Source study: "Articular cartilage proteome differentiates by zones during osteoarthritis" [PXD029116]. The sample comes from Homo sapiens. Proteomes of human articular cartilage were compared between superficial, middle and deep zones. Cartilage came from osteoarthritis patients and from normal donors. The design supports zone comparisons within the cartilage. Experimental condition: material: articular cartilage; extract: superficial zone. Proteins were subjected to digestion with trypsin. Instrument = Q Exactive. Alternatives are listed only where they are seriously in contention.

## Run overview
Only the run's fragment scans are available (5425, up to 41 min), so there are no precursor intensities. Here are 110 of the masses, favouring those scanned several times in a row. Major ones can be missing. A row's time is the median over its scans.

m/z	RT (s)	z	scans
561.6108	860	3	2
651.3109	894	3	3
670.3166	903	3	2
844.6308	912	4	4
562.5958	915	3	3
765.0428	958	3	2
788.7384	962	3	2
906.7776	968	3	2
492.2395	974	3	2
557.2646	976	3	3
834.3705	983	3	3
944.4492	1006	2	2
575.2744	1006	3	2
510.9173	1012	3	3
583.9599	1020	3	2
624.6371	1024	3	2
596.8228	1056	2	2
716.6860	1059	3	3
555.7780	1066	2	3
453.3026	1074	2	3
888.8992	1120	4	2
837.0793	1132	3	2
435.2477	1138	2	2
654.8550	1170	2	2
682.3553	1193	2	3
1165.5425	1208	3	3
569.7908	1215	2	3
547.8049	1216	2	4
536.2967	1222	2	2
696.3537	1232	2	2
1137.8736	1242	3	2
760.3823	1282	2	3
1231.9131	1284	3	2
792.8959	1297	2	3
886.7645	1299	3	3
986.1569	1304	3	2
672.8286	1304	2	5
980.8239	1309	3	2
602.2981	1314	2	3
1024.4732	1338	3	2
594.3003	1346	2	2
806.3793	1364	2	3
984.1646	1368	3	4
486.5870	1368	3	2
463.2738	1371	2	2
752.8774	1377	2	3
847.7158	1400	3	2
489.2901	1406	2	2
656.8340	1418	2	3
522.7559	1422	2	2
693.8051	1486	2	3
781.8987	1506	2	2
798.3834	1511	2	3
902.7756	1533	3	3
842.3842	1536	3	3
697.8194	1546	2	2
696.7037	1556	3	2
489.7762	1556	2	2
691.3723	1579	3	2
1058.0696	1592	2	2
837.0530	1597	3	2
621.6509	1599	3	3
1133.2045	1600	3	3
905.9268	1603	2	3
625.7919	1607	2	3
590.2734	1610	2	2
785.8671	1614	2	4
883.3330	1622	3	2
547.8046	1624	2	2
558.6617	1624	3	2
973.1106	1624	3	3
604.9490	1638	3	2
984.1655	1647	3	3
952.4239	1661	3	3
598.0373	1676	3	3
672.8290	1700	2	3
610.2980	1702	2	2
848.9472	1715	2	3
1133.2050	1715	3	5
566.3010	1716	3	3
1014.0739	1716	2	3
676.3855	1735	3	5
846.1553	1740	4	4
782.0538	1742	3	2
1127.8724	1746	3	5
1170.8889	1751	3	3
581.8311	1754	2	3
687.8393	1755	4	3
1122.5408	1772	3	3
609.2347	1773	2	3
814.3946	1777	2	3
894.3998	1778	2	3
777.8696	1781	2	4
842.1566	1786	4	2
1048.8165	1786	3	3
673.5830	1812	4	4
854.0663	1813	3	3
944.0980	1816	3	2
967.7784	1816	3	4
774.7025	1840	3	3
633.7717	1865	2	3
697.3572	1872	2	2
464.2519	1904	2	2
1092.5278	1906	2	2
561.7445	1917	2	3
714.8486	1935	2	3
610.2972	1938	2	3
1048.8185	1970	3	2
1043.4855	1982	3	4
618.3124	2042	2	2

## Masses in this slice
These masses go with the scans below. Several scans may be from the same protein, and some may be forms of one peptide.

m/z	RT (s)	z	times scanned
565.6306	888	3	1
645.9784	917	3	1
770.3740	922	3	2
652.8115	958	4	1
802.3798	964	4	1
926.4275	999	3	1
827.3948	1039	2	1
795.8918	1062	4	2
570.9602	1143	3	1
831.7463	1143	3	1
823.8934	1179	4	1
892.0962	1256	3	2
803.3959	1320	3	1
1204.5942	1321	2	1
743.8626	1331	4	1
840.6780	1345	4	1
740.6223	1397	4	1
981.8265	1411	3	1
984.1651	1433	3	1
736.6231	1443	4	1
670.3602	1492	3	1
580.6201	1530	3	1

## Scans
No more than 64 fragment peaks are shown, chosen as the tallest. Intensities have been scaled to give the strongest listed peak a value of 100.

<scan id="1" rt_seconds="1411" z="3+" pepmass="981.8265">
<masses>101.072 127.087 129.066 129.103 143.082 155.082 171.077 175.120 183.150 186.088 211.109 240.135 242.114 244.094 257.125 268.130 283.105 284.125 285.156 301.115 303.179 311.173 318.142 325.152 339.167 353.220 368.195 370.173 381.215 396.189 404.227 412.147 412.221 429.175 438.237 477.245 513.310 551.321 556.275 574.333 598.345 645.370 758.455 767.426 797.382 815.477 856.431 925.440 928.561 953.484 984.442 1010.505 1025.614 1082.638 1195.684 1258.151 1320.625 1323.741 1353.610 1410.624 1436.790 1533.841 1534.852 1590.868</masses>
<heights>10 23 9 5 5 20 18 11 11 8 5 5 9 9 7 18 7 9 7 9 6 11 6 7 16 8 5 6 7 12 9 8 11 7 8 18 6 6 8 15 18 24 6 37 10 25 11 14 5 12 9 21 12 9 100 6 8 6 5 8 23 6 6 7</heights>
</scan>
Explained peaks: y1 +R at 175.120, y3 +GA at 303.179, y4 +T at 404.227, y6 +GI at 574.333, y7 +A at 645.370, y8 +I at 758.455, y9 +G at 815.477, y10 +L at 928.561, y11 +P at 1025.614, y11^2 at 513.310, y12 +G at 1082.638, y13 +P(ox) at 1195.684, y13^2 at 598.345, y15 +GA at 1323.741, y16 +P(ox) at 1436.790, y17 +P at 1533.841, y17^2 at 767.426, y18 +G at 1590.868, y28^2 at 1258.151, b3 +GDA at 244.094, b4 +G at 301.115, b5 +Q at 429.175, b11 at 984.442, b15 at 1353.610, b16 +G at 1410.624, b4-18 at 283.105, b5-17 at 412.147, int. PG-28 at 127.087, int. AG at 129.066, int. P(ox)G-28 at 143.082, int. PG at 155.082, int. P(ox)G at 171.077, int. GQ at 186.088, int. PP(ox) at 211.109, int. P(ox)GA at 242.114, int. AGQ at 257.125, int. GPP(ox) at 268.130, int. PGE at 284.125, int. GPP(ox)G at 325.152, int. PP(ox)GA at 339.167, int. P(ox)GAQ at 370.173, int. P(ox)GPL at 381.215, int. QGPP(ox) at 396.189, int. PGEK at 412.221, int. P(ox)GPLG at 438.237, int. P(ox)GPLGI at 551.321, int. PGEKGS at 556.275, immonium Q at 101.072, y17 13C at 1534.852
Ranked matches: {"GDAGQPGEKGSP(ox)GAQGPP(ox)GAP(ox)GPLGIAGITGAR": "fair, 65%"}
From: Collagen alpha-1(III) chain (COL3A1, P02461), if the peptide is right

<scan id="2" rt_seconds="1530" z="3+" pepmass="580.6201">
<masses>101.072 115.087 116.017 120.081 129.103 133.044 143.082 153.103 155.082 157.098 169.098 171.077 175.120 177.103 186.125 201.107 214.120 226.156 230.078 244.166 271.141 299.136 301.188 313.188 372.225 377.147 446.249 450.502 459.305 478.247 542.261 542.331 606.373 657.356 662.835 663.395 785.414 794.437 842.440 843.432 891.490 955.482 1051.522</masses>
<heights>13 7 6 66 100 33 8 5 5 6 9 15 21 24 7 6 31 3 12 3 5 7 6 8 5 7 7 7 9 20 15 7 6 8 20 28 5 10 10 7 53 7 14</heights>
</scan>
Explained peaks: y1 +R at 175.120, y4 +GVK at 459.305, y5 +F at 606.373, y6 +G at 663.395, y7 +M at 794.437, y8 +P at 891.490, y8^2 at 446.249, y9 +C(cam) at 1051.522, b1 +(cam)-V at 157.098, b2 +G at 214.120, b3 +V at 313.188, b5 +ND at 542.261, a1 at 129.103, a2 at 186.125, int. ND at 230.078, int. GVN at 271.141, int. NDF at 377.147, immonium F at 120.081, immonium C(cam) at 133.044
Ranked matches: {"(cam)-VGVNDFC(cam)PMGFGVKR": "good, 90%"}
From: Biglycan (BGN, P21810)

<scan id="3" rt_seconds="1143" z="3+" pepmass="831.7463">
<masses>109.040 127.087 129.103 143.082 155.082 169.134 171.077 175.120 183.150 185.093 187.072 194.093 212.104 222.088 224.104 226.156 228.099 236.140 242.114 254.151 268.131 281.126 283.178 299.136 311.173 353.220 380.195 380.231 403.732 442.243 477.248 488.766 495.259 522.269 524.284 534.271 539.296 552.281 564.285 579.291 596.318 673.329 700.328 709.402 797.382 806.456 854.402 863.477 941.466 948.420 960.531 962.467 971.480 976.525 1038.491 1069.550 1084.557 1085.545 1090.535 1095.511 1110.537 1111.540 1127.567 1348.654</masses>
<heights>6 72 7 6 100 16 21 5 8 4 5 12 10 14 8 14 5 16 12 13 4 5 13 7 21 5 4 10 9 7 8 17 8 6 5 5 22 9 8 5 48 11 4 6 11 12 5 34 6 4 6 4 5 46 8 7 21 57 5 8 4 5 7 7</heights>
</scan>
Explained peaks: y1 +R at 175.120, y4 +P(ox)GP at 442.243, y5 +P at 539.296, y6 +G at 596.318, y7 +I at 709.402, y8 +P at 806.456, y8^2 at 403.732, y9 +G at 863.477, y10 +P(ox) at 976.525, y10^2 at 488.766, y20^2 at 971.480, b2 +GP at 155.082, b3 +V at 254.151, b4 +G at 311.173, b6 +PS at 495.259, b7 +G at 552.281, b25^2 at 1111.540, y5-17 at 522.269, y6-17 at 579.291, y20-18^2 at 962.467, b3-18 at 236.140, b6-18 at 477.248, b7-18 at 534.271, a2 at 127.087, a3 at 226.156, a4 at 283.178, a7 at 524.284, int. GP(ox)-28 at 143.082, int. GP(ox) at 171.077, int. PS at 185.093, int. GPS-18 at 224.104, int. GPS at 242.114, int. P(ox)GP at 268.131, int. GPSG at 299.136
Ranked matches: {"GPVGPSGP(ox)P(ox)GKDGTSGHP(ox)GPIGPP(ox)GPR": "tentative, 60%"}
From: Collagen alpha-1(III) chain (COL3A1, P02461), if the peptide is right

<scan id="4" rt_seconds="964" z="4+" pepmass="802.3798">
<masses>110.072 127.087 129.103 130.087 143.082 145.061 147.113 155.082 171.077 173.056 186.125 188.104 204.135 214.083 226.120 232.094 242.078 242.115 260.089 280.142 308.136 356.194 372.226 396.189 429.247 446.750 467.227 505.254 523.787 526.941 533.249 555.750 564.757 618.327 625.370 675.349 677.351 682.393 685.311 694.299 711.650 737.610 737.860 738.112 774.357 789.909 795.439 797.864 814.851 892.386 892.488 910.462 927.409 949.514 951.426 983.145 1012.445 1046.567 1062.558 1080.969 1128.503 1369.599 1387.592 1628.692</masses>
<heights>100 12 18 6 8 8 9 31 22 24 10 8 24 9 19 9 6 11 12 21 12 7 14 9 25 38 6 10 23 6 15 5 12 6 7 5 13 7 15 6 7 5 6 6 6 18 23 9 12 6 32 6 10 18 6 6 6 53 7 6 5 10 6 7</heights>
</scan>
Explained peaks: y1 +K at 147.113, y2 +G at 204.135, y4 +PA at 372.226, y5 +G at 429.247, y7 +PV at 625.370, y8 +G at 682.393, y9 +P(ox) at 795.439, y10 +P at 892.488, y10^2 at 446.750, y11 +G at 949.514, y12 +P at 1046.567, y12^2 at 523.787, y15^2 +P(ox)GH at 677.351, y18^2 +PGA at 789.909, y18^3 at 526.941, y21^2 +P(ox)GA at 910.462, y33^3 at 983.145, y33^4 at 737.610, b2 +DG at 173.056, b3 +S at 260.089, b15 at 1387.592, b15^2 at 694.299, b18 +P(ox)GA at 1628.692, b18^2 at 814.851, b21^2 +PGA at 927.409, b23^2 +P(ox)G at 1012.445, b24^2 +H at 1080.969, y1-18 at 129.103, y1-17 at 130.087, y2-18 at 186.125, b3-18 at 242.078, a2 at 145.061, a3 at 232.094, int. PG-28 at 127.087, int. P(ox)G-28 at 143.082, int. PG at 155.082, int. P(ox)G at 171.077, int. GAP at 226.120, int. P(ox)GA at 242.115, int. P(ox)GH at 308.136, int. P(ox)GGK at 356.194, int. P(ox)GAPG at 396.189, int. P(ox)GAPGA at 467.227, int. PGAP(ox)GH at 533.249, immonium H at 110.072, y33^4 13C at 737.860, y33^4 13C2 at 738.112
Ranked matches: {"DGSP(ox)GGKGDRGENGSP(ox)GAPGAP(ox)GHPGPP(ox)GPVGPAGK": "speculative, 35%"}
From: Collagen alpha-1(III) chain (COL3A1, P02461), if the peptide is right

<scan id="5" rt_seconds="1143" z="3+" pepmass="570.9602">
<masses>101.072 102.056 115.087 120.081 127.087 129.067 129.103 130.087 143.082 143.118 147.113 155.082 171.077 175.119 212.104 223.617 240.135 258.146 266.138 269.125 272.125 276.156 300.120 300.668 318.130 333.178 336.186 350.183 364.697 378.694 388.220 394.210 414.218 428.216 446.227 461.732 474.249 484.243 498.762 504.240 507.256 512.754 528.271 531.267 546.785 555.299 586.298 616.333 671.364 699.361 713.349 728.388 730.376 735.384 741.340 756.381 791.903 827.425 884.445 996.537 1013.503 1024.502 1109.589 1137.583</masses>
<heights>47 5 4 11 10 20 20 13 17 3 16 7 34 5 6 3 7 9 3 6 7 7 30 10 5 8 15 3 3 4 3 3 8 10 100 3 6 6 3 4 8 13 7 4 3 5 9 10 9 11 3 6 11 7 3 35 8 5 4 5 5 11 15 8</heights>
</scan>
Explained peaks: y1 +K at 147.113, y2 +E at 276.156, y3 +G at 333.178, y4 +P(ox) at 446.227, y4^2 at 223.617, y6 +GI at 616.333, y7 +N at 730.376, y15^2 at 735.384, y16^2 +P(ox) at 791.903, y16^3 at 528.271, b2 +GA at 129.067, b8 at 756.381, b8^2 at 378.694, b9 +A at 827.425, b10 +G at 884.445, y1-18 at 129.103, y1-17 at 130.087, y2-18 at 258.146, y4-18 at 428.216, y7-17 at 713.349, a2 at 101.072, a8 at 728.388, int. GP-28 at 127.087, int. P(ox)G-28 at 143.082, int. GP at 155.082, int. P(ox)G at 171.077, int. PN at 212.104, int. GPN at 269.125, int. P(ox)GE at 300.120, int. P(ox)GFR at 474.249, int. P(ox)GFRG at 531.267, immonium E at 102.056, immonium F at 120.081
Ranked matches: {"GAP(ox)GFRGPAGPNGIP(ox)GEK": "fair, 75%"}
From: Collagen alpha-1(III) chain (COL3A1, P02461), if the peptide is right

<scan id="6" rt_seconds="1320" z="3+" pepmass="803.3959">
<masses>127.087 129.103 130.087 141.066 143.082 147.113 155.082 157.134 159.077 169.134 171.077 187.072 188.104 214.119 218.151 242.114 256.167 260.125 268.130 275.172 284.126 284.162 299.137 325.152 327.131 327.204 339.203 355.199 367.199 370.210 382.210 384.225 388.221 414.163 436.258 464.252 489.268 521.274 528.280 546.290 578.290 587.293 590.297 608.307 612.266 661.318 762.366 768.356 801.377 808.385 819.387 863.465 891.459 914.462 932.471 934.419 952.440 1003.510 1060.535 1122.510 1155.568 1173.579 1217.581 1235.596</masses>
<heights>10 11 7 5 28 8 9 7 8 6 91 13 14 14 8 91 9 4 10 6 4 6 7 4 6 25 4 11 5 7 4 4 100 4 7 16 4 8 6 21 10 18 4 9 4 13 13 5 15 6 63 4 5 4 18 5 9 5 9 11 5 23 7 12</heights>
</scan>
Explained peaks: y1 +K at 147.113, y2 +A at 218.151, y3 +G at 275.172, y4 +P(ox) at 388.221, y5 +T at 489.268, y6 +G at 546.290, y7 +D at 661.318, y8 +T at 762.366, y9 +G at 819.387, y10 +I at 932.471, y11 +A at 1003.510, y12 +G at 1060.535, y13 +P(ox) at 1173.579, y13^2 at 587.293, b2 +GE at 187.072, b7 at 612.266, b9 +PV at 808.385, b11 +GS at 952.440, b13 +P(ox)G at 1122.510, b14 +L at 1235.596, y1-18 at 129.103, y1-17 at 130.087, y4-18 at 370.210, y6-18 at 528.280, y9-18 at 801.377, y10-18 at 914.462, y13-18 at 1155.568, y13-18^2 at 578.290, b4-18 at 327.131, b14-18 at 1217.581, a2 at 159.077, a3 at 260.125, int. GP-28 at 127.087, int. P(ox)G-28 at 143.082, int. GP at 155.082, int. P(ox)G at 171.077, int. P(ox)GA at 242.114, int. GPP(ox) at 268.130, int. P(ox)GL at 284.162, int. GPP(ox)G at 325.152, int. LP(ox)GA at 355.199, int. P(ox)GPV at 367.199, int. PP(ox)GPV at 464.252, int. PP(ox)GPVG at 521.274
Ranked matches: {"GETGPP(ox)GPVGSP(ox)GLP(ox)GAIGTDGTP(ox)GAK": "fair, 70%"}
From: Collagen alpha-2(V) chain (COL5A2, P05997), if the peptide is right

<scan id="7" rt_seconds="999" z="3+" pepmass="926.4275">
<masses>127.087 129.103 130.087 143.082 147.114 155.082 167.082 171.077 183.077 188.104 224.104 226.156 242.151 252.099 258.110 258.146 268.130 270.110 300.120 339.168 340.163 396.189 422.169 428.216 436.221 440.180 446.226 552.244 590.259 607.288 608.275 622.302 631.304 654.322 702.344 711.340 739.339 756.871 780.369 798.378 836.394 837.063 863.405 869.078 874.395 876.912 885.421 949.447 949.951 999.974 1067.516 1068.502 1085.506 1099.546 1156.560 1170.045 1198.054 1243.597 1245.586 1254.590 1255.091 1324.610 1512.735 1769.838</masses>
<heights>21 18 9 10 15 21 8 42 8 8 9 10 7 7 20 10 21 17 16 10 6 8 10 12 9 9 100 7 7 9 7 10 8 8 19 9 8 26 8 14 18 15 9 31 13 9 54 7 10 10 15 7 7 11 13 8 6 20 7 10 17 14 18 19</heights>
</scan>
Explained peaks: y1 +K at 147.114, y4 +P(ox)GE at 446.226, y6 +GQ at 631.304, y7 +A at 702.344, y9 +GD at 874.395, y11 +PK at 1099.546, y12 +G at 1156.560, y13 +S at 1243.597, y13^2 at 622.302, y16 +P(ox)GV at 1512.735, y16^2 at 756.871, y19 +P(ox)GS at 1769.838, y19^2 at 885.421, y21^2 +GA at 949.447, y22^2 +T at 999.974, y24^2 +GN at 1085.506, y27^2 +GPA at 1198.054, y28^2 +P(ox) at 1254.590, y29^3 +P at 869.078, b3 +DGP at 270.110, b5 +P(ox)G at 440.180, b7 +PA at 608.275, y1-18 at 129.103, y1-17 at 130.087, y2-18 at 258.146, y4-18 at 428.216, y19-17^2 at 876.912, y28-18^2 at 1245.586, b3-18 at 252.099, b5-18 at 422.169, b7-18 at 590.259, int. GP-28 at 127.087, int. P(ox)G-28 at 143.082, int. GP at 155.082, int. P(ox)G at 171.077, int. PK at 226.156, int. P(ox)GS at 258.110, int. GPP(ox) at 268.130, int. P(ox)GE at 300.120, int. P(ox)GPA at 339.168, int. PAGN at 340.163, int. P(ox)GPAG at 396.189, int. PP(ox)GPA at 436.221, y21^2 13C at 949.951, y28^2 13C at 1255.091
Ranked matches: {"DGPP(ox)GPAGNTGAP(ox)GSP(ox)GVSGPKGDAGQP(ox)GEK": "fair, 75%"}
From: Collagen alpha-1(III) chain (COL3A1, P02461), if the peptide is right

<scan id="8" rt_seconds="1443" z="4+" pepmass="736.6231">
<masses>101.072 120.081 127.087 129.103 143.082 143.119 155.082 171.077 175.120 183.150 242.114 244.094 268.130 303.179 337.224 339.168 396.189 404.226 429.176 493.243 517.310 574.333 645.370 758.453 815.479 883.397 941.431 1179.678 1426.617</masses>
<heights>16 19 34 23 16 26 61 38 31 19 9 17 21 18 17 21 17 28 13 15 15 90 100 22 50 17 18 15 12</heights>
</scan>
Explained peaks: y1 +R at 175.120, y3 +GA at 303.179, y4 +T at 404.226, y5 +I at 517.310, y6 +G at 574.333, y7 +A at 645.370, y8 +I at 758.453, y9 +G at 815.479, y13 at 1179.678, b3 +GDA at 244.094, b5 +GQ at 429.176, b16 at 1426.617, int. GP-28 at 127.087, int. P(ox)G-28 at 143.082, int. GP at 155.082, int. P(ox)G at 171.077, int. QP(ox) at 242.114, int. GPP(ox) at 268.130, int. PP(ox)GA at 339.168, int. QGPP(ox) at 396.189, int. PP(ox)GAPG at 493.243, immonium Q at 101.072
Ranked matches: {"GDAGQP(ox)GEKGSP(ox)GAQGPP(ox)GAPGPLGIAGITGAR": "speculative, 30%", "GDAGQP(ox)GEKGSP(ox)GAQGPPGAP(ox)GPLGIAGITGAR": "speculative, 5%"}
The doubt is over which residue is modified.
From: Collagen alpha-1(III) chain (COL3A1, P02461), if the peptide is right

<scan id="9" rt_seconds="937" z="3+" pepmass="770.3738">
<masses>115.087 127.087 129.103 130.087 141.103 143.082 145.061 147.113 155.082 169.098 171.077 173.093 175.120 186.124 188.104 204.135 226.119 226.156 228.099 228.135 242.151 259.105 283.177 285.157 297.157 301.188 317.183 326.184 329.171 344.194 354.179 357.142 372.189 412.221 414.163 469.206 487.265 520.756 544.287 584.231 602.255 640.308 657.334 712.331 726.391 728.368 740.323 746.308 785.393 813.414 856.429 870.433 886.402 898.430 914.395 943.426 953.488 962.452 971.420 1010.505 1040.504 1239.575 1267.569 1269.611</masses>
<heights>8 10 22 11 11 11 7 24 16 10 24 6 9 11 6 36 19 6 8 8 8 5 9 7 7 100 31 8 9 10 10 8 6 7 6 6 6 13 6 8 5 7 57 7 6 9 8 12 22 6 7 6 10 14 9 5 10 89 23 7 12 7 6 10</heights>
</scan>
Explained peaks: y1 +K at 147.113, y2 +G at 204.135, y3 +P at 301.188, y9 at 813.414, y10 +G at 870.433, y12 +P(ox)G at 1040.504, y12^2 at 520.756, b3 +GGL at 228.135, b4 +G at 285.157, b5 +S at 372.189, b14 at 1269.611, y1-18 at 129.103, y1-17 at 130.087, y2-18 at 186.124, y3-18 at 283.177, b5-18 at 354.179, a5 at 344.194, int. P(ox)GG at 228.099, int. GEP(ox)G at 357.142, int. P(ox)GP(ox)K at 412.221, int. P(ox)GADG at 414.163, int. P(ox)GGP(ox)GA at 469.206
Ranked matches: {"GGLGSP(ox)GP(ox)KGDKGEP(ox)GGP(ox)GADGVPGK": "speculative, 30%"}
From: Collagen alpha-1(III) chain (COL3A1, P02461), if the peptide is right

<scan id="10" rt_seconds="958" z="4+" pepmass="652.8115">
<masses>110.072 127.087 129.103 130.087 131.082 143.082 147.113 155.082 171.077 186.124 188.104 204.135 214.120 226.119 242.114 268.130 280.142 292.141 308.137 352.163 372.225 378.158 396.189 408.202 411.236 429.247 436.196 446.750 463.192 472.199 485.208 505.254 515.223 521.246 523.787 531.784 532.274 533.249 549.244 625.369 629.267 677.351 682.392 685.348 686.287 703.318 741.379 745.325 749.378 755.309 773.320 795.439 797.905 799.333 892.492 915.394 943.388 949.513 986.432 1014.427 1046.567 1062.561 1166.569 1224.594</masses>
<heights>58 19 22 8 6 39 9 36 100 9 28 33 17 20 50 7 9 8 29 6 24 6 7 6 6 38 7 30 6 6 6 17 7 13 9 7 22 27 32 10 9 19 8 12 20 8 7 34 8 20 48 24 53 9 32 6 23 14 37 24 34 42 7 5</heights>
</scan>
Explained peaks: y1 +K at 147.113, y2 +G at 204.135, y4 +PA at 372.225, y5 +G at 429.247, y7 +PV at 625.369, y8 +G at 682.392, y9 +P(ox) at 795.439, y10 +P at 892.492, y10^2 at 446.750, y11 +G at 949.513, y12 +P(ox) at 1062.561, y12^2 at 531.784, y15^2 +PGH at 677.351, y17^2 +GA at 741.379, y18^2 +P(ox) at 797.905, y18^3 at 532.274, b5 at 515.223, b6 +N at 629.267, b7 +G at 686.287, b8 +S at 773.320, b10 +P(ox)G at 943.388, b10^2 at 472.199, b11 +A at 1014.427, y1-18 at 129.103, y1-17 at 130.087, y2-18 at 186.124, b8-18 at 755.309, b8-18^2 at 378.158, b10-18^2 at 463.192, a8 at 745.325, a10 at 915.394, a11 at 986.432, int. PG-28 at 127.087, int. P(ox)G-28 at 143.082, int. PG at 155.082, int. P(ox)G at 171.077, int. GAP at 226.119, int. P(ox)GA at 242.114, int. P(ox)GP at 268.130, int. PGH at 292.141, int. GHP(ox) at 308.137, int. P(ox)GAPG at 396.189, int. P(ox)GAPGH at 533.249, immonium H at 110.072
Ranked matches: {"GDRGENGSP(ox)GAP(ox)GAPGHP(ox)GPP(ox)GPVGPAGK": "speculative, 35%", "GDRGENGSP(ox)GAP(ox)GAP(ox)GHPGPP(ox)GPVGPAGK": "speculative, 20%", "GDRGENGSP(ox)GAPGAP(ox)GHP(ox)GPP(ox)GPVGPAGK": "speculative, 15%"}
The doubt is over which residue is modified.
From: Collagen alpha-1(III) chain (COL3A1, P02461), if the peptide is right

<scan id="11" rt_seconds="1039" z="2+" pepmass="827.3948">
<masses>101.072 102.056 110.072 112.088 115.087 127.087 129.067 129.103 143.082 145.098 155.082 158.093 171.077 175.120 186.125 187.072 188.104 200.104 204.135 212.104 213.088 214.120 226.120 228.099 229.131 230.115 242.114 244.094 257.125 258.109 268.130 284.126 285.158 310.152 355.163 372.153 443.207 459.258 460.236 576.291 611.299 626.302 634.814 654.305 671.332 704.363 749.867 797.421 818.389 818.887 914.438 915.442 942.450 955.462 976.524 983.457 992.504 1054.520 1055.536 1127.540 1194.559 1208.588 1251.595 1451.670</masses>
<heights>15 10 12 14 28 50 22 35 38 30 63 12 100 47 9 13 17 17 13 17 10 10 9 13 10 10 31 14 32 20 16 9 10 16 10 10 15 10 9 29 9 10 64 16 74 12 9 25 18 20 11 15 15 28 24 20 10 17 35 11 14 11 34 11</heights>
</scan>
Explained peaks: y1 +R at 175.120, y4 +PGM at 460.236, y7 +PGG at 671.332, y10 +DGV at 942.450, y13^2 +P(ox)GR at 634.814, b2 +GA at 129.067, b3 +A at 200.104, b4 +G at 257.125, b11 at 983.457, b14 +PGG at 1194.559, y1-17 at 158.093, y4-17 at 443.207, y7-17 at 654.305, y13-17 at 1251.595, y13-17^2 at 626.302, a2 at 101.072, a4 at 229.131, a11 at 955.462, p-18^2 at 818.389, p-17^2 at 818.887, int. PGG at 212.104, int. AGE at 258.109, immonium E at 102.056, immonium R-17 at 112.088
Ranked matches: {"GAAGEP(ox)GRDGVPGGPGMR": "tentative, 40%"}
From: Collagen alpha-1(III) chain (COL3A1, P02461), if the peptide is right

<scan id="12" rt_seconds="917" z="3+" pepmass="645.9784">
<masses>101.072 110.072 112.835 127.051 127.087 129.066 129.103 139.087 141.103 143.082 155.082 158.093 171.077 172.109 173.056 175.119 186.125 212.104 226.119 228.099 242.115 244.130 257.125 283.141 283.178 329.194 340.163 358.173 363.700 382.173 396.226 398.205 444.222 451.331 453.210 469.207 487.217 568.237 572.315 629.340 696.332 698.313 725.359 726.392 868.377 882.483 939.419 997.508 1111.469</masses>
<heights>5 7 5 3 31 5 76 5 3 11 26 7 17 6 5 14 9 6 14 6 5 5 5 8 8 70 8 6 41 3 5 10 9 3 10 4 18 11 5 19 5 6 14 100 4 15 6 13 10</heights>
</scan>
Explained peaks: y1 +R at 175.119, y3 +GP at 329.194, y4 +D at 444.222, y5 +K at 572.315, y6 +G at 629.340, y7 +P at 726.392, y7^2 at 363.700, y9 +GV at 882.483, y10 +D at 997.508, y16^2 at 725.359, b2 +GD at 173.056, b4 +KG at 358.173, b5 +E at 487.217, b8 +PGG at 698.313, b10 +P(ox)G at 868.377, b11 +A at 939.419, b13 +DG at 1111.469, y1-17 at 158.093, b3-18 at 283.141, b4-18 at 340.163, b4-17^2 at 171.077, b5-18 at 469.207, int. GA-28 at 101.072, int. PG-28 at 127.087, int. GA at 129.066, int. PG at 155.082, int. KG at 186.125, int. PGG at 212.104, int. GGP(ox) at 228.099, int. P(ox)GA at 242.115, int. DK at 244.130, int. PGK at 283.178, int. PGGP(ox)G at 382.173, int. PGKD at 398.205, int. PGGP(ox)GA at 453.210
Ranked matches: {"GDKGEPGGP(ox)GADGVPGKDGPR": "fair, 70%"}
From: Collagen alpha-1(III) chain (COL3A1, P02461), if the peptide is right

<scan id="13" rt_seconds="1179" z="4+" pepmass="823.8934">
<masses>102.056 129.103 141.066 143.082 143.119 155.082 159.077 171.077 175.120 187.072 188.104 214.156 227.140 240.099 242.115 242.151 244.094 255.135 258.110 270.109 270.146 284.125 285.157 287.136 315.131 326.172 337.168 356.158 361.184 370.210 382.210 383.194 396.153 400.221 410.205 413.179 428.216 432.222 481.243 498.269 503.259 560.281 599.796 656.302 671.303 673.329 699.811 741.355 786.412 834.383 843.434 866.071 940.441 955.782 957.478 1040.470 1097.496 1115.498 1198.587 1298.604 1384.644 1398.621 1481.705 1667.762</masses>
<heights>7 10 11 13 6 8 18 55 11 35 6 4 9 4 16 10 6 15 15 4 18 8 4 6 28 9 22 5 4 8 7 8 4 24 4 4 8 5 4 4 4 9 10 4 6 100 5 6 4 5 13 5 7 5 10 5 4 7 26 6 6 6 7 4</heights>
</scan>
Explained peaks: y1 +R at 175.120, y3 +GE at 361.184, y4 +A at 432.222, y5 +A at 503.259, y6 +G at 560.281, y7 +P(ox) at 673.329, y7^2 at 337.168, y8 +L at 786.412, y9 +G at 843.434, y10 +N at 957.478, y13 +P(ox)GA at 1198.587, y13^2 at 599.796, y15 +GE at 1384.644, y16 +P at 1481.705, y16^2 at 741.355, y28^2 at 1298.604, y28^3 at 866.071, y31^3 +P(ox)GV at 955.782, b2 +GE at 187.072, b3 +A at 258.110, b4 +G at 315.131, b5 +I at 428.216, y2-17 at 287.136, y7-17 at 656.302, b3-18 at 240.099, b5-18 at 410.205, a2 at 159.077, a5 at 400.221, int. AA at 143.082, int. PG at 155.082, int. P(ox)G at 171.077, int. IP(ox) at 227.140, int. P(ox)GA at 242.115, int. AGI at 242.151, int. P(ox)GV at 270.146, int. PGE at 284.125, int. NGL at 285.157, int. P(ox)GAN at 356.158, int. P(ox)GAK at 370.210, int. P(ox)GVP(ox) at 383.194, int. P(ox)GANG at 413.179, immonium E at 102.056
Ranked matches: {"GEAGIP(ox)GVP(ox)GAKGEDGKDGSPGEP(ox)GANGLP(ox)GAAGER": "fair, 70%"}
From: Collagen alpha-1(III) chain (COL3A1, P02461), if the peptide is right

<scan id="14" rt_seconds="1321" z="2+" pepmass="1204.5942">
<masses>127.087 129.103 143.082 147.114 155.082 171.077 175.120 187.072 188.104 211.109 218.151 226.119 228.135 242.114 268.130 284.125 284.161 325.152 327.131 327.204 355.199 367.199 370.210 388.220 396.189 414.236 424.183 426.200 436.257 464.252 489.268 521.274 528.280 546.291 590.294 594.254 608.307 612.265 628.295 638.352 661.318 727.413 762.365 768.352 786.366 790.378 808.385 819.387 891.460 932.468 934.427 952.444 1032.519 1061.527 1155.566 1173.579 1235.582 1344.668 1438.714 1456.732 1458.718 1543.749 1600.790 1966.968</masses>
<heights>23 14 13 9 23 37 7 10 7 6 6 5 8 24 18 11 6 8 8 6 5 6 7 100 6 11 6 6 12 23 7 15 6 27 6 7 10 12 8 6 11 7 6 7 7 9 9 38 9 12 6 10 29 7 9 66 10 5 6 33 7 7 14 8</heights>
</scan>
Explained peaks: y1 +K at 147.114, y2 +A at 218.151, y4 +P(ox)G at 388.220, y5 +T at 489.268, y6 +G at 546.291, y7 +D at 661.318, y8 +T at 762.365, y9 +G at 819.387, y10 +I at 932.468, y13 +P(ox)GA at 1173.579, y16 +P(ox)GL at 1456.732, y18 +GS at 1600.790, y22 at 1966.968, y23^2 +P at 1032.519, b2 +GE at 187.072, b7 at 612.265, b9 +PV at 808.385, b11 +GS at 952.444, y1-18 at 129.103, y4-18 at 370.210, y6-18 at 528.280, y13-18 at 1155.566, y16-18 at 1438.714, b4-18 at 327.131, b5-18 at 424.183, b7-18 at 594.254, b9-18 at 790.378, b11-18 at 934.427, int. GP-28 at 127.087, int. P(ox)G-28 at 143.082, int. GP at 155.082, int. P(ox)G at 171.077, int. PP(ox) at 211.109, int. P(ox)GA at 242.114, int. GPP(ox) at 268.130, int. P(ox)GL at 284.161, int. GPP(ox)G at 325.152, int. LP(ox)GA at 355.199, int. P(ox)GPV at 367.199, int. PP(ox)GPV at 464.252, int. PP(ox)GPVG at 521.274
Ranked matches: {"GETGPP(ox)GPVGSP(ox)GLP(ox)GAIGTDGTP(ox)GAK": "fair, 75%"}
From: Collagen alpha-2(V) chain (COL5A2, P05997), if the peptide is right

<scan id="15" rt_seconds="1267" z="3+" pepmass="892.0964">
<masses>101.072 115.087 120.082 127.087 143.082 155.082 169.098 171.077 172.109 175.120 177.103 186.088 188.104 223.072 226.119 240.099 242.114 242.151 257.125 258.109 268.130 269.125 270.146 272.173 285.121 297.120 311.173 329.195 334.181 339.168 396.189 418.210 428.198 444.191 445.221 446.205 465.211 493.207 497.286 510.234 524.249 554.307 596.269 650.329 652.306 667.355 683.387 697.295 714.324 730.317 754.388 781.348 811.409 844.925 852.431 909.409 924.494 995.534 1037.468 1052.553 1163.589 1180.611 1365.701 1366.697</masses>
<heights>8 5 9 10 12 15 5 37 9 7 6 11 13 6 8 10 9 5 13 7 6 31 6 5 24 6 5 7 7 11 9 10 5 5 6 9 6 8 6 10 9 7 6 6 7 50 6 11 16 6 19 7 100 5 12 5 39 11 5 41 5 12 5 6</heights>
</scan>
Explained peaks: y1 +R at 175.120, y2 +P at 272.173, y3 +G at 329.195, y5 +PA at 497.286, y6 +G at 554.307, y7 +P(ox) at 667.355, y7^2 at 334.181, y8 +S at 754.388, y9 +G at 811.409, y10 +I at 924.494, y11 +A at 995.534, y12 +G at 1052.553, y13 +Q at 1180.611, y15 +GQ at 1365.701, y19^2 at 852.431, b8 at 714.324, y7-17 at 650.329, y13-17 at 1163.589, b8-17 at 697.295, a2 at 177.103, int. PG-28 at 127.087, int. P(ox)G-28 at 143.082, int. PG at 155.082, int. PA at 169.098, int. P(ox)G at 171.077, int. GQ at 186.088, int. GPA at 226.119, int. P(ox)GS-18 at 240.099, int. P(ox)GA at 242.114, int. GAI at 242.151, int. QQ at 257.125, int. P(ox)GS at 258.109, int. P(ox)GP at 268.130, int. PGN at 269.125, int. GNP(ox) at 285.121, int. P(ox)GPA at 339.168, int. P(ox)GPAG at 396.189, int. PGNP(ox)GA at 510.234, int. P(ox)GPAGQ at 524.249, immonium Q at 101.072, immonium F at 120.082, y15 13C at 1366.697
Ranked matches: {"GFPGNP(ox)GAP(ox)GSP(ox)GPAGQQGAIGSP(ox)GPAGPR": "speculative, 30%", "GFP(ox)GNPGAP(ox)GSP(ox)GPAGQQGAIGSP(ox)GPAGPR": "speculative, 30%"}
The doubt is over which residue is modified.
From: Collagen alpha-1(III) chain (COL3A1, P02461), if the peptide is right

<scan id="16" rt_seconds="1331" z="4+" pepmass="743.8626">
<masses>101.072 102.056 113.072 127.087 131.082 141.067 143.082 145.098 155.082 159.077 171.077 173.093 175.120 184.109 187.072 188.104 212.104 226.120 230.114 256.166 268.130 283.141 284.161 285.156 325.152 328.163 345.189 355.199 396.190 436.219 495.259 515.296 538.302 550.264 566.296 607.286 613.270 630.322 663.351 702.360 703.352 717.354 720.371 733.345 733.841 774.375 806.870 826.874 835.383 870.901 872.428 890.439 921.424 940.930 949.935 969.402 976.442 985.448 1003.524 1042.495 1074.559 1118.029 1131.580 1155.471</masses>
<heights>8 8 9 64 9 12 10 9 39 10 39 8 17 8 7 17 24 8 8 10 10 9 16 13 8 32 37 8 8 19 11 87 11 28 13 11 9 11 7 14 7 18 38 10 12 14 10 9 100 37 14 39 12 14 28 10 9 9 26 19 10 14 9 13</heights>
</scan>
Explained peaks: y1 +R at 175.120, y3 +P(ox)G at 345.189, y5 +GL at 515.296, y6 +D at 630.322, y7 +S at 717.354, y8 +G at 774.375, y9^2 +P at 436.219, y11 +GN at 1042.495, y16^2 at 806.870, y17^2 +G at 835.383, y18^2 +A at 870.901, y19^2 +T at 921.424, y20^2 +G at 949.935, y21^2 +A at 985.448, b2 +GP at 155.082, b3 +P(ox) at 268.130, b4 +G at 325.152, b6 +PQ at 550.264, b7 +G at 607.286, b8 +L at 720.371, b10 +P(ox)G at 890.439, b11 +L at 1003.524, b12 +A at 1074.559, b13 +G at 1131.580, y3-17 at 328.163, y15-18^2 at 733.345, y15-17^2 at 733.841, y17-17^2 at 826.874, y20-18^2 at 940.930, y21-18^2 at 976.442, y24-18^2 at 1118.029, b8-18 at 702.360, b10-18 at 872.428, a2 at 127.087, int. GT-28 at 131.082, int. GT-18 at 141.067, int. P(ox)G-28 at 143.082, int. TA-28 at 145.098, int. GT at 159.077, int. P(ox)G at 171.077, int. TA at 173.093, int. NP-28 at 184.109, int. GE at 187.072, int. NP at 212.104, int. PQ at 226.120, int. AGT at 230.114, int. GPQ at 283.141, int. GLP(ox) at 284.161, int. P(ox)GLA at 355.199, int. P(ox)GPQ at 396.190, int. P(ox)GPQGL at 566.296, int. P(ox)GRDGN at 613.270, immonium Q at 101.072, immonium E at 102.056
Ranked matches: {"GPP(ox)GPQGLP(ox)GLAGTAGEP(ox)GRDGNPGSDGLP(ox)GR": "fair, 65%"}
From: Collagen alpha-1(III) chain (COL3A1, P02461), if the peptide is right

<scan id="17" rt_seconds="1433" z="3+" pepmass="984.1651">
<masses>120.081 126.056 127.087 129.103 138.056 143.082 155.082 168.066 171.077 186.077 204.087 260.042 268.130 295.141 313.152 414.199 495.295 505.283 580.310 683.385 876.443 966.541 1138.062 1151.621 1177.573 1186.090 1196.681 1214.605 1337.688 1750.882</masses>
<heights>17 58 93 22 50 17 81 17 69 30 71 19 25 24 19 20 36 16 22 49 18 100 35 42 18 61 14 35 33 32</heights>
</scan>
Explained peaks: y7 at 683.385, y10 +P(ox)GL at 966.541, y13 +GGA at 1151.621, y15 +GE at 1337.688, y19 at 1750.882, y26^2 at 1186.090, y27^2 +G at 1214.605, b2 +GP at 155.082, b4 +TG at 313.152, b7 +PIG at 580.310, y26-17^2 at 1177.573, b4-18 at 295.141, b6-18 at 505.283, a2 at 127.087, int. P(ox)G-28 at 143.082, int. P(ox)G at 171.077, int. GPP(ox) at 268.130, int. P(ox)GDK at 414.199
Ranked matches: {"GPTGPIGPP(ox)GPAGQP(ox)GDKGEGGAP(ox)GLP(ox)GIAGPR": "speculative, 30%"}
From: Collagen alpha-1(III) chain (COL3A1, P02461), if the peptide is right

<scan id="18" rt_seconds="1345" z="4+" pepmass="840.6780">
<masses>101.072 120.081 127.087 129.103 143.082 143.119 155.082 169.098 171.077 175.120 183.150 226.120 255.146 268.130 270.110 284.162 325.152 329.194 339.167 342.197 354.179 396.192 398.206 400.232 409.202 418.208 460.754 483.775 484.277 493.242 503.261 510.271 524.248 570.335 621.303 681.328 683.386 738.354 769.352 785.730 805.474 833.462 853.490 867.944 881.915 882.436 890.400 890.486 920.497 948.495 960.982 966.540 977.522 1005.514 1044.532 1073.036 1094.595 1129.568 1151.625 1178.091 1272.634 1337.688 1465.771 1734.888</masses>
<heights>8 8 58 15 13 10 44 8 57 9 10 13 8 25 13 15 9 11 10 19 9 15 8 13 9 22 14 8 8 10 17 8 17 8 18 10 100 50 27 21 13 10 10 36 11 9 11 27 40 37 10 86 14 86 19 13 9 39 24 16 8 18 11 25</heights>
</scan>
Explained peaks: y1 +R at 175.120, y3 +GP at 329.194, y4 +A at 400.232, y6 +GI at 570.335, y7 +P(ox) at 683.386, y7^2 at 342.197, y9 +GL at 853.490, y10 +P(ox) at 966.540, y10^2 at 483.775, y12 +GA at 1094.595, y13 +G at 1151.625, y15 +GE at 1337.688, y16 +K at 1465.771, y19 +PGD at 1734.888, y19^2 at 867.944, y23^2 at 1044.532, y24^2 +G at 1073.036, y25^2 +P(ox) at 1129.568, y26^2 +P at 1178.091, y26^3 at 785.730, b3 +DGP at 270.110, b7 at 681.328, b8 +G at 738.354, b9^2 +P at 418.208, b10 +I at 948.495, b11 +G at 1005.514, b11^2 at 503.261, b14 +PP(ox)G at 1272.634, y2-17 at 255.146, b9-18^2 at 409.202, a10 at 920.497, a11 at 977.522, int. GP-28 at 127.087, int. P(ox)G-28 at 143.082, int. GP at 155.082, int. PA at 169.098, int. P(ox)G at 171.077, int. QP at 226.120, int. GPP(ox) at 268.130, int. P(ox)GL at 284.162, int. GPP(ox)G at 325.152, int. P(ox)GPA at 339.167, int. PAGQ at 354.179, int. P(ox)GPAG at 396.192, int. PGDK at 398.206, int. PP(ox)GPAG at 493.242, int. P(ox)GPAGQ at 524.248, immonium Q at 101.072, y10^2 13C at 484.277
Ranked matches: {"DGPRGPTGPIGPP(ox)GPAGQPGDKGEGGAP(ox)GLP(ox)GIAGPR": "good, 85%"}
From: Collagen alpha-1(III) chain (COL3A1, P02461)

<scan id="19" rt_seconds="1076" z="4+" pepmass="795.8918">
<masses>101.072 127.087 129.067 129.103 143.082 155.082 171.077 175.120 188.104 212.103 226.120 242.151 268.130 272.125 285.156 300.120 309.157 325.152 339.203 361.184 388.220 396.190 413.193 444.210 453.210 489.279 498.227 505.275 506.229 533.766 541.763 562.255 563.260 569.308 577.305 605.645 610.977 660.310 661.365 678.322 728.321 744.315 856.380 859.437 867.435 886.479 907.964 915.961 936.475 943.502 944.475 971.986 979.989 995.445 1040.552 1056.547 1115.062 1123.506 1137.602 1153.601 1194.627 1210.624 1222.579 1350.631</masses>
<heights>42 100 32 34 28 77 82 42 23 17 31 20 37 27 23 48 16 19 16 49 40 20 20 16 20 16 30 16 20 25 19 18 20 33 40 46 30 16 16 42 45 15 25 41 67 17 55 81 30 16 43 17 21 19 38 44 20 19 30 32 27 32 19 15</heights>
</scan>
Explained peaks: y1 +R at 175.120, y3 +GE at 361.184, y4 +K at 489.279, y8 at 886.479, y9 +G at 943.502, y10 +P(ox) at 1056.547, y11 +P at 1153.601, y11^2 at 577.305, y12 +G at 1210.624, y19^2 at 867.435, y20^2 +P at 915.961, y20^3 at 610.977, y21^2 +G at 944.475, y22^2 +A at 979.989, b2 +GA at 129.067, b10 at 856.380, b13 +PP(ox)G at 1123.506, b13^2 at 562.255, b14 +V at 1222.579, b16 +AG at 1350.631, a2 at 101.072, int. GGP at 212.103, int. AGP at 226.120, int. GPP(ox) at 268.130, int. QGV at 285.156, int. P(ox)GE at 300.120, int. GPPG at 309.157, int. GGPP(ox) at 325.152, int. PPGGS at 396.190, int. EKGE at 444.210, int. PPGGSG at 453.210
Ranked matches: {"GAP(ox)GEKGEGGPP(ox)GVAGPPGGSGPAGPP(ox)GP(ox)QGVKGER": "speculative, 25%", "GAP(ox)GEKGEGGPP(ox)GVAGPP(ox)GGSGPAGPPGP(ox)QGVKGER": "speculative, 5%"}
The doubt is over which residue is modified.
From: Collagen alpha-1(III) chain (COL3A1, P02461), if the peptide is right

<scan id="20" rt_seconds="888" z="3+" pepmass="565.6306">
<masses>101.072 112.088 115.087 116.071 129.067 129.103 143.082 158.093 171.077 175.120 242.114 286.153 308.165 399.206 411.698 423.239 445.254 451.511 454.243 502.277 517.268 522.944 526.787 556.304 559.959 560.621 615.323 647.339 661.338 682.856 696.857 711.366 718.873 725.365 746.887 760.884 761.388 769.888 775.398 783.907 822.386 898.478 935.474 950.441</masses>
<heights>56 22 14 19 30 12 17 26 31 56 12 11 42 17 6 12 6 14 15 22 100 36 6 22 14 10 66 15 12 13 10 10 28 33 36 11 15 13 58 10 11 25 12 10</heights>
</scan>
Explained peaks: y1 +R at 175.120, y5 at 445.254, y6 +G at 502.277, y7 +P(ox) at 615.323, y7^2 at 308.165, y10 +P(ox)GL at 898.478, y12^2 +GR at 556.304, y16^2 at 783.907, y16^3 at 522.944, b2 +GA at 129.067, b3 +P(ox) at 242.114, b8^2 at 399.206, b14^2 at 661.338, b15^2 +A at 696.857, b16^2 +G at 725.365, b17^2 +A at 760.884, y1-17 at 158.093, y3-17 at 286.153, y15-17^2 at 718.873, y16-17^2 at 775.398, b10-17 at 950.441, a2 at 101.072, p-17^3 at 559.959, int. AA-28 at 115.087, int. AA at 143.082, int. P(ox)G at 171.077, immonium R-17 at 112.088, b17^2 13C at 761.388
Ranked matches: {"GAP(ox)GERGRP(ox)GLP(ox)GAAGAR": "fair, 70%"}
From: Collagen alpha-1(III) chain (COL3A1, P02461), if the peptide is right

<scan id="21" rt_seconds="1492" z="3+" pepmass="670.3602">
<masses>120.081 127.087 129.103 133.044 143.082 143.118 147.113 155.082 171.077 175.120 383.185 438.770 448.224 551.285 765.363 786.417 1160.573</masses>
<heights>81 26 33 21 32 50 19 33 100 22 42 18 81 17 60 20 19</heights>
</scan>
Explained peaks: y1 +K at 147.113, y4 +P(ox)GM at 448.224, y7 +P(ox)GF at 765.363, y7^2 at 383.185, y12 at 1160.573, y16^2 at 786.417, b6 at 551.285, y1-18 at 129.103, a2 at 143.118, int. GP-28 at 127.087, int. P(ox)G-28 at 143.082, int. GP at 155.082, int. P(ox)G at 171.077, immonium F at 120.081
Ranked matches: {"GLP(ox)GPP(ox)GIKGPAGIP(ox)GFP(ox)GMK": "speculative, 35%"}
From: Collagen alpha-1(III) chain (COL3A1, P02461), if the peptide is right

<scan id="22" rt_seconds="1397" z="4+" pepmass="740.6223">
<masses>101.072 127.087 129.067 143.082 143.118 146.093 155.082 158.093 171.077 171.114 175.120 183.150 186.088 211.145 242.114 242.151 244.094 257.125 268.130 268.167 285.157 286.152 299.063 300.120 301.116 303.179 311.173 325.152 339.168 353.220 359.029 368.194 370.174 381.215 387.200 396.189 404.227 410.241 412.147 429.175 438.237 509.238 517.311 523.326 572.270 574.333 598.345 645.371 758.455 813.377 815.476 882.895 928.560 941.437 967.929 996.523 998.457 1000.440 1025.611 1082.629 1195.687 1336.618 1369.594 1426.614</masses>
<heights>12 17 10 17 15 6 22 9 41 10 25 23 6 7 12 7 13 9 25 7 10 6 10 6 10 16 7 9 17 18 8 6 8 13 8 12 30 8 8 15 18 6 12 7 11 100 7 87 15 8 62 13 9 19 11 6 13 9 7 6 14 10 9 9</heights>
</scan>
Explained peaks: y1 +R at 175.120, y3 +GA at 303.179, y4 +T at 404.227, y5 +I at 517.311, y6 +G at 574.333, y7 +A at 645.371, y8 +I at 758.455, y9 +G at 815.476, y10 +L at 928.560, y11 +P at 1025.611, y12 +G at 1082.629, y13 +P(ox) at 1195.687, y13^2 at 598.345, b3 +GDA at 244.094, b4 +G at 301.116, b5 +Q at 429.175, b11 at 1000.440, b15 at 1369.594, b16 +G at 1426.614, b20^2 at 882.895, b22^2 +P(ox)G at 967.929, y1-17 at 158.093, y3-17 at 286.152, y4-17 at 387.200, b5-17 at 412.147, int. GP-28 at 127.087, int. AG at 129.067, int. P(ox)G-28 at 143.082, int. LG-28 at 143.118, int. GP at 155.082, int. P(ox)G at 171.077, int. LG at 171.114, int. PL-28 at 183.150, int. GQ at 186.088, int. PL at 211.145, int. QP(ox) at 242.114, int. GIA at 242.151, int. AGQ at 257.125, int. GPP(ox) at 268.130, int. GPL at 268.167, int. P(ox)GE at 300.120, int. GPP(ox)G at 325.152, int. PP(ox)GA at 339.168, int. AGQP(ox) at 370.174, int. P(ox)GPL at 381.215, int. QGPP(ox) at 396.189, int. P(ox)GPLG at 438.237, int. PP(ox)GAP(ox)G at 509.238, int. P(ox)GEKGS at 572.270, immonium Q at 101.072
Ranked matches: {"GDAGQP(ox)GEKGSP(ox)GAQGPP(ox)GAP(ox)GPLGIAGITGAR": "fair, 65%"}
From: Collagen alpha-1(III) chain (COL3A1, P02461), if the peptide is right

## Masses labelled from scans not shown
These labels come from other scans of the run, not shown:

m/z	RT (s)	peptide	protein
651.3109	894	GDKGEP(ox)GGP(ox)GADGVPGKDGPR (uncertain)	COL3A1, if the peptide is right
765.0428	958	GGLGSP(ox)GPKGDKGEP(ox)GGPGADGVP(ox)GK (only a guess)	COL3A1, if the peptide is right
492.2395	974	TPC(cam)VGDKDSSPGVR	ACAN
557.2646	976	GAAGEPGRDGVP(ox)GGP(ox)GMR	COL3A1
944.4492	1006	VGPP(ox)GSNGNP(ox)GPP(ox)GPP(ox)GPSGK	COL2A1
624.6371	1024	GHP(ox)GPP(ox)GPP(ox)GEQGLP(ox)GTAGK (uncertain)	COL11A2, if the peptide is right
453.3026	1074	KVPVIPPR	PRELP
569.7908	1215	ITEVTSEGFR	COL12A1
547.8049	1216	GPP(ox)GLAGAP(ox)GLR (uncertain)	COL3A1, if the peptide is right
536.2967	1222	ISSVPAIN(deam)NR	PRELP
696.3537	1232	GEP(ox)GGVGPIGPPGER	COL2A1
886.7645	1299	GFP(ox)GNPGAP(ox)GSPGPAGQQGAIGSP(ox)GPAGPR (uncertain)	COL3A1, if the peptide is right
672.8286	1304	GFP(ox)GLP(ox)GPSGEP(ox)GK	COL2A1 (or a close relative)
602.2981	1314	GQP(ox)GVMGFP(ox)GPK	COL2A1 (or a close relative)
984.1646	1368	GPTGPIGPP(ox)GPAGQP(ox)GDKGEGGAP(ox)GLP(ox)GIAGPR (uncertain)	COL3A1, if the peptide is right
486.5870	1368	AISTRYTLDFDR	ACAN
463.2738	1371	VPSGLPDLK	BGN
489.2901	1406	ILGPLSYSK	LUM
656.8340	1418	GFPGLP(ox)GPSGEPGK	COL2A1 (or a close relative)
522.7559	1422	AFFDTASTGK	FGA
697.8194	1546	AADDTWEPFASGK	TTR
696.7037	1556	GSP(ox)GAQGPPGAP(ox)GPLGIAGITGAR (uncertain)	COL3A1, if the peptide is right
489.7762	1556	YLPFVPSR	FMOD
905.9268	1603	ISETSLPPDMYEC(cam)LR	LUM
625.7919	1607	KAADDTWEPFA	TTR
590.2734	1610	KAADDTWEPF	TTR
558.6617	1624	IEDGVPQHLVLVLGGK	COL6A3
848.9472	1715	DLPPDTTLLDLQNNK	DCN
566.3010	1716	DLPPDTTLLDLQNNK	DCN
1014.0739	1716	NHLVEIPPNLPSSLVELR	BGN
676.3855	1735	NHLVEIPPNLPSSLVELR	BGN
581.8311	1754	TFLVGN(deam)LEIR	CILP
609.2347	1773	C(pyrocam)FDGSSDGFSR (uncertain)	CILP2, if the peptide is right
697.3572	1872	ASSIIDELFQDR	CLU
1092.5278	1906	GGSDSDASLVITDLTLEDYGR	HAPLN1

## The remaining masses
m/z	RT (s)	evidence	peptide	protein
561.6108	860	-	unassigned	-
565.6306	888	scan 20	GAP(ox)GERGRP(ox)GLP(ox)GAAGAR (uncertain)	COL3A1, if the peptide is right
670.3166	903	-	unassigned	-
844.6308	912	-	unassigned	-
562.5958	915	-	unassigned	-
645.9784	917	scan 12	GDKGEPGGP(ox)GADGVPGKDGPR (uncertain)	COL3A1, if the peptide is right
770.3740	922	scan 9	GGLGSP(ox)GP(ox)KGDKGEP(ox)GGP(ox)GADGVPGK (only a guess)	COL3A1, if the peptide is right
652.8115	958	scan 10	GDRGENGSP(ox)GAP(ox)GAPGHP(ox)GPP(ox)GPVGPAGK (only a guess)	COL3A1, if the peptide is right
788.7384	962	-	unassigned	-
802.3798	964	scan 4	DGSP(ox)GGKGDRGENGSP(ox)GAPGAP(ox)GHPGPP(ox)GPVGPAGK (only a guess)	COL3A1, if the peptide is right
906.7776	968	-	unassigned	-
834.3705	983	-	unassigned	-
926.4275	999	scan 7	DGPP(ox)GPAGNTGAP(ox)GSP(ox)GVSGPKGDAGQP(ox)GEK (uncertain)	COL3A1, if the peptide is right
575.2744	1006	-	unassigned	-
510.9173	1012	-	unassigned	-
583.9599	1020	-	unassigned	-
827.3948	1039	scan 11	GAAGEP(ox)GRDGVPGGPGMR (only a guess)	COL3A1, if the peptide is right
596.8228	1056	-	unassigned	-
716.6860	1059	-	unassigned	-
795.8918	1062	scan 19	GAP(ox)GEKGEGGPP(ox)GVAGPPGGSGPAGPP(ox)GP(ox)QGVKGER (only a guess)	COL3A1, if the peptide is right
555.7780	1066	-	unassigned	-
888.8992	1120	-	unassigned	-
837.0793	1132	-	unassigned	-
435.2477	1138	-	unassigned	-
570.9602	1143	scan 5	GAP(ox)GFRGPAGPNGIP(ox)GEK (uncertain)	COL3A1, if the peptide is right
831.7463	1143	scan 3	GPVGPSGP(ox)P(ox)GKDGTSGHP(ox)GPIGPP(ox)GPR (uncertain)	COL3A1, if the peptide is right
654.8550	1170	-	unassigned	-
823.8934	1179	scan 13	GEAGIP(ox)GVP(ox)GAKGEDGKDGSPGEP(ox)GANGLP(ox)GAAGER (uncertain)	COL3A1, if the peptide is right
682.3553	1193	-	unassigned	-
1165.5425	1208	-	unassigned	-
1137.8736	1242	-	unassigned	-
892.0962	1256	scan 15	GFPGNP(ox)GAP(ox)GSP(ox)GPAGQQGAIGSP(ox)GPAGPR (only a guess)	COL3A1, if the peptide is right
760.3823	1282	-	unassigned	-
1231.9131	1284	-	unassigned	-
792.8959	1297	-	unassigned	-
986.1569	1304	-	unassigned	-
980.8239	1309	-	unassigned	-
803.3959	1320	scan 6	GETGPP(ox)GPVGSP(ox)GLP(ox)GAIGTDGTP(ox)GAK (uncertain)	COL5A2, if the peptide is right
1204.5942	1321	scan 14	GETGPP(ox)GPVGSP(ox)GLP(ox)GAIGTDGTP(ox)GAK (uncertain)	COL5A2, if the peptide is right
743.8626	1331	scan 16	GPP(ox)GPQGLP(ox)GLAGTAGEP(ox)GRDGNPGSDGLP(ox)GR (uncertain)	COL3A1, if the peptide is right
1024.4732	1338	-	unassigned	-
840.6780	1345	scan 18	DGPRGPTGPIGPP(ox)GPAGQPGDKGEGGAP(ox)GLP(ox)GIAGPR	COL3A1
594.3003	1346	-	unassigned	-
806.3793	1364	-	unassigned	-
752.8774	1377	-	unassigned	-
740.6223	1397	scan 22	GDAGQP(ox)GEKGSP(ox)GAQGPP(ox)GAP(ox)GPLGIAGITGAR (uncertain)	COL3A1, if the peptide is right
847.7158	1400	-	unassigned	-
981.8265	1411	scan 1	GDAGQPGEKGSP(ox)GAQGPP(ox)GAP(ox)GPLGIAGITGAR (uncertain)	COL3A1, if the peptide is right
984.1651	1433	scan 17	GPTGPIGPP(ox)GPAGQP(ox)GDKGEGGAP(ox)GLP(ox)GIAGPR (only a guess)	COL3A1, if the peptide is right
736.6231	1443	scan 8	GDAGQP(ox)GEKGSP(ox)GAQGPP(ox)GAPGPLGIAGITGAR (only a guess)	COL3A1, if the peptide is right
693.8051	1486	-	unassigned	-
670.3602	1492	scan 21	GLP(ox)GPP(ox)GIKGPAGIP(ox)GFP(ox)GMK (only a guess)	COL3A1, if the peptide is right
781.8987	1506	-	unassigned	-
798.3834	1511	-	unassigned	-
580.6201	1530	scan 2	(cam)-VGVNDFC(cam)PMGFGVKR	BGN
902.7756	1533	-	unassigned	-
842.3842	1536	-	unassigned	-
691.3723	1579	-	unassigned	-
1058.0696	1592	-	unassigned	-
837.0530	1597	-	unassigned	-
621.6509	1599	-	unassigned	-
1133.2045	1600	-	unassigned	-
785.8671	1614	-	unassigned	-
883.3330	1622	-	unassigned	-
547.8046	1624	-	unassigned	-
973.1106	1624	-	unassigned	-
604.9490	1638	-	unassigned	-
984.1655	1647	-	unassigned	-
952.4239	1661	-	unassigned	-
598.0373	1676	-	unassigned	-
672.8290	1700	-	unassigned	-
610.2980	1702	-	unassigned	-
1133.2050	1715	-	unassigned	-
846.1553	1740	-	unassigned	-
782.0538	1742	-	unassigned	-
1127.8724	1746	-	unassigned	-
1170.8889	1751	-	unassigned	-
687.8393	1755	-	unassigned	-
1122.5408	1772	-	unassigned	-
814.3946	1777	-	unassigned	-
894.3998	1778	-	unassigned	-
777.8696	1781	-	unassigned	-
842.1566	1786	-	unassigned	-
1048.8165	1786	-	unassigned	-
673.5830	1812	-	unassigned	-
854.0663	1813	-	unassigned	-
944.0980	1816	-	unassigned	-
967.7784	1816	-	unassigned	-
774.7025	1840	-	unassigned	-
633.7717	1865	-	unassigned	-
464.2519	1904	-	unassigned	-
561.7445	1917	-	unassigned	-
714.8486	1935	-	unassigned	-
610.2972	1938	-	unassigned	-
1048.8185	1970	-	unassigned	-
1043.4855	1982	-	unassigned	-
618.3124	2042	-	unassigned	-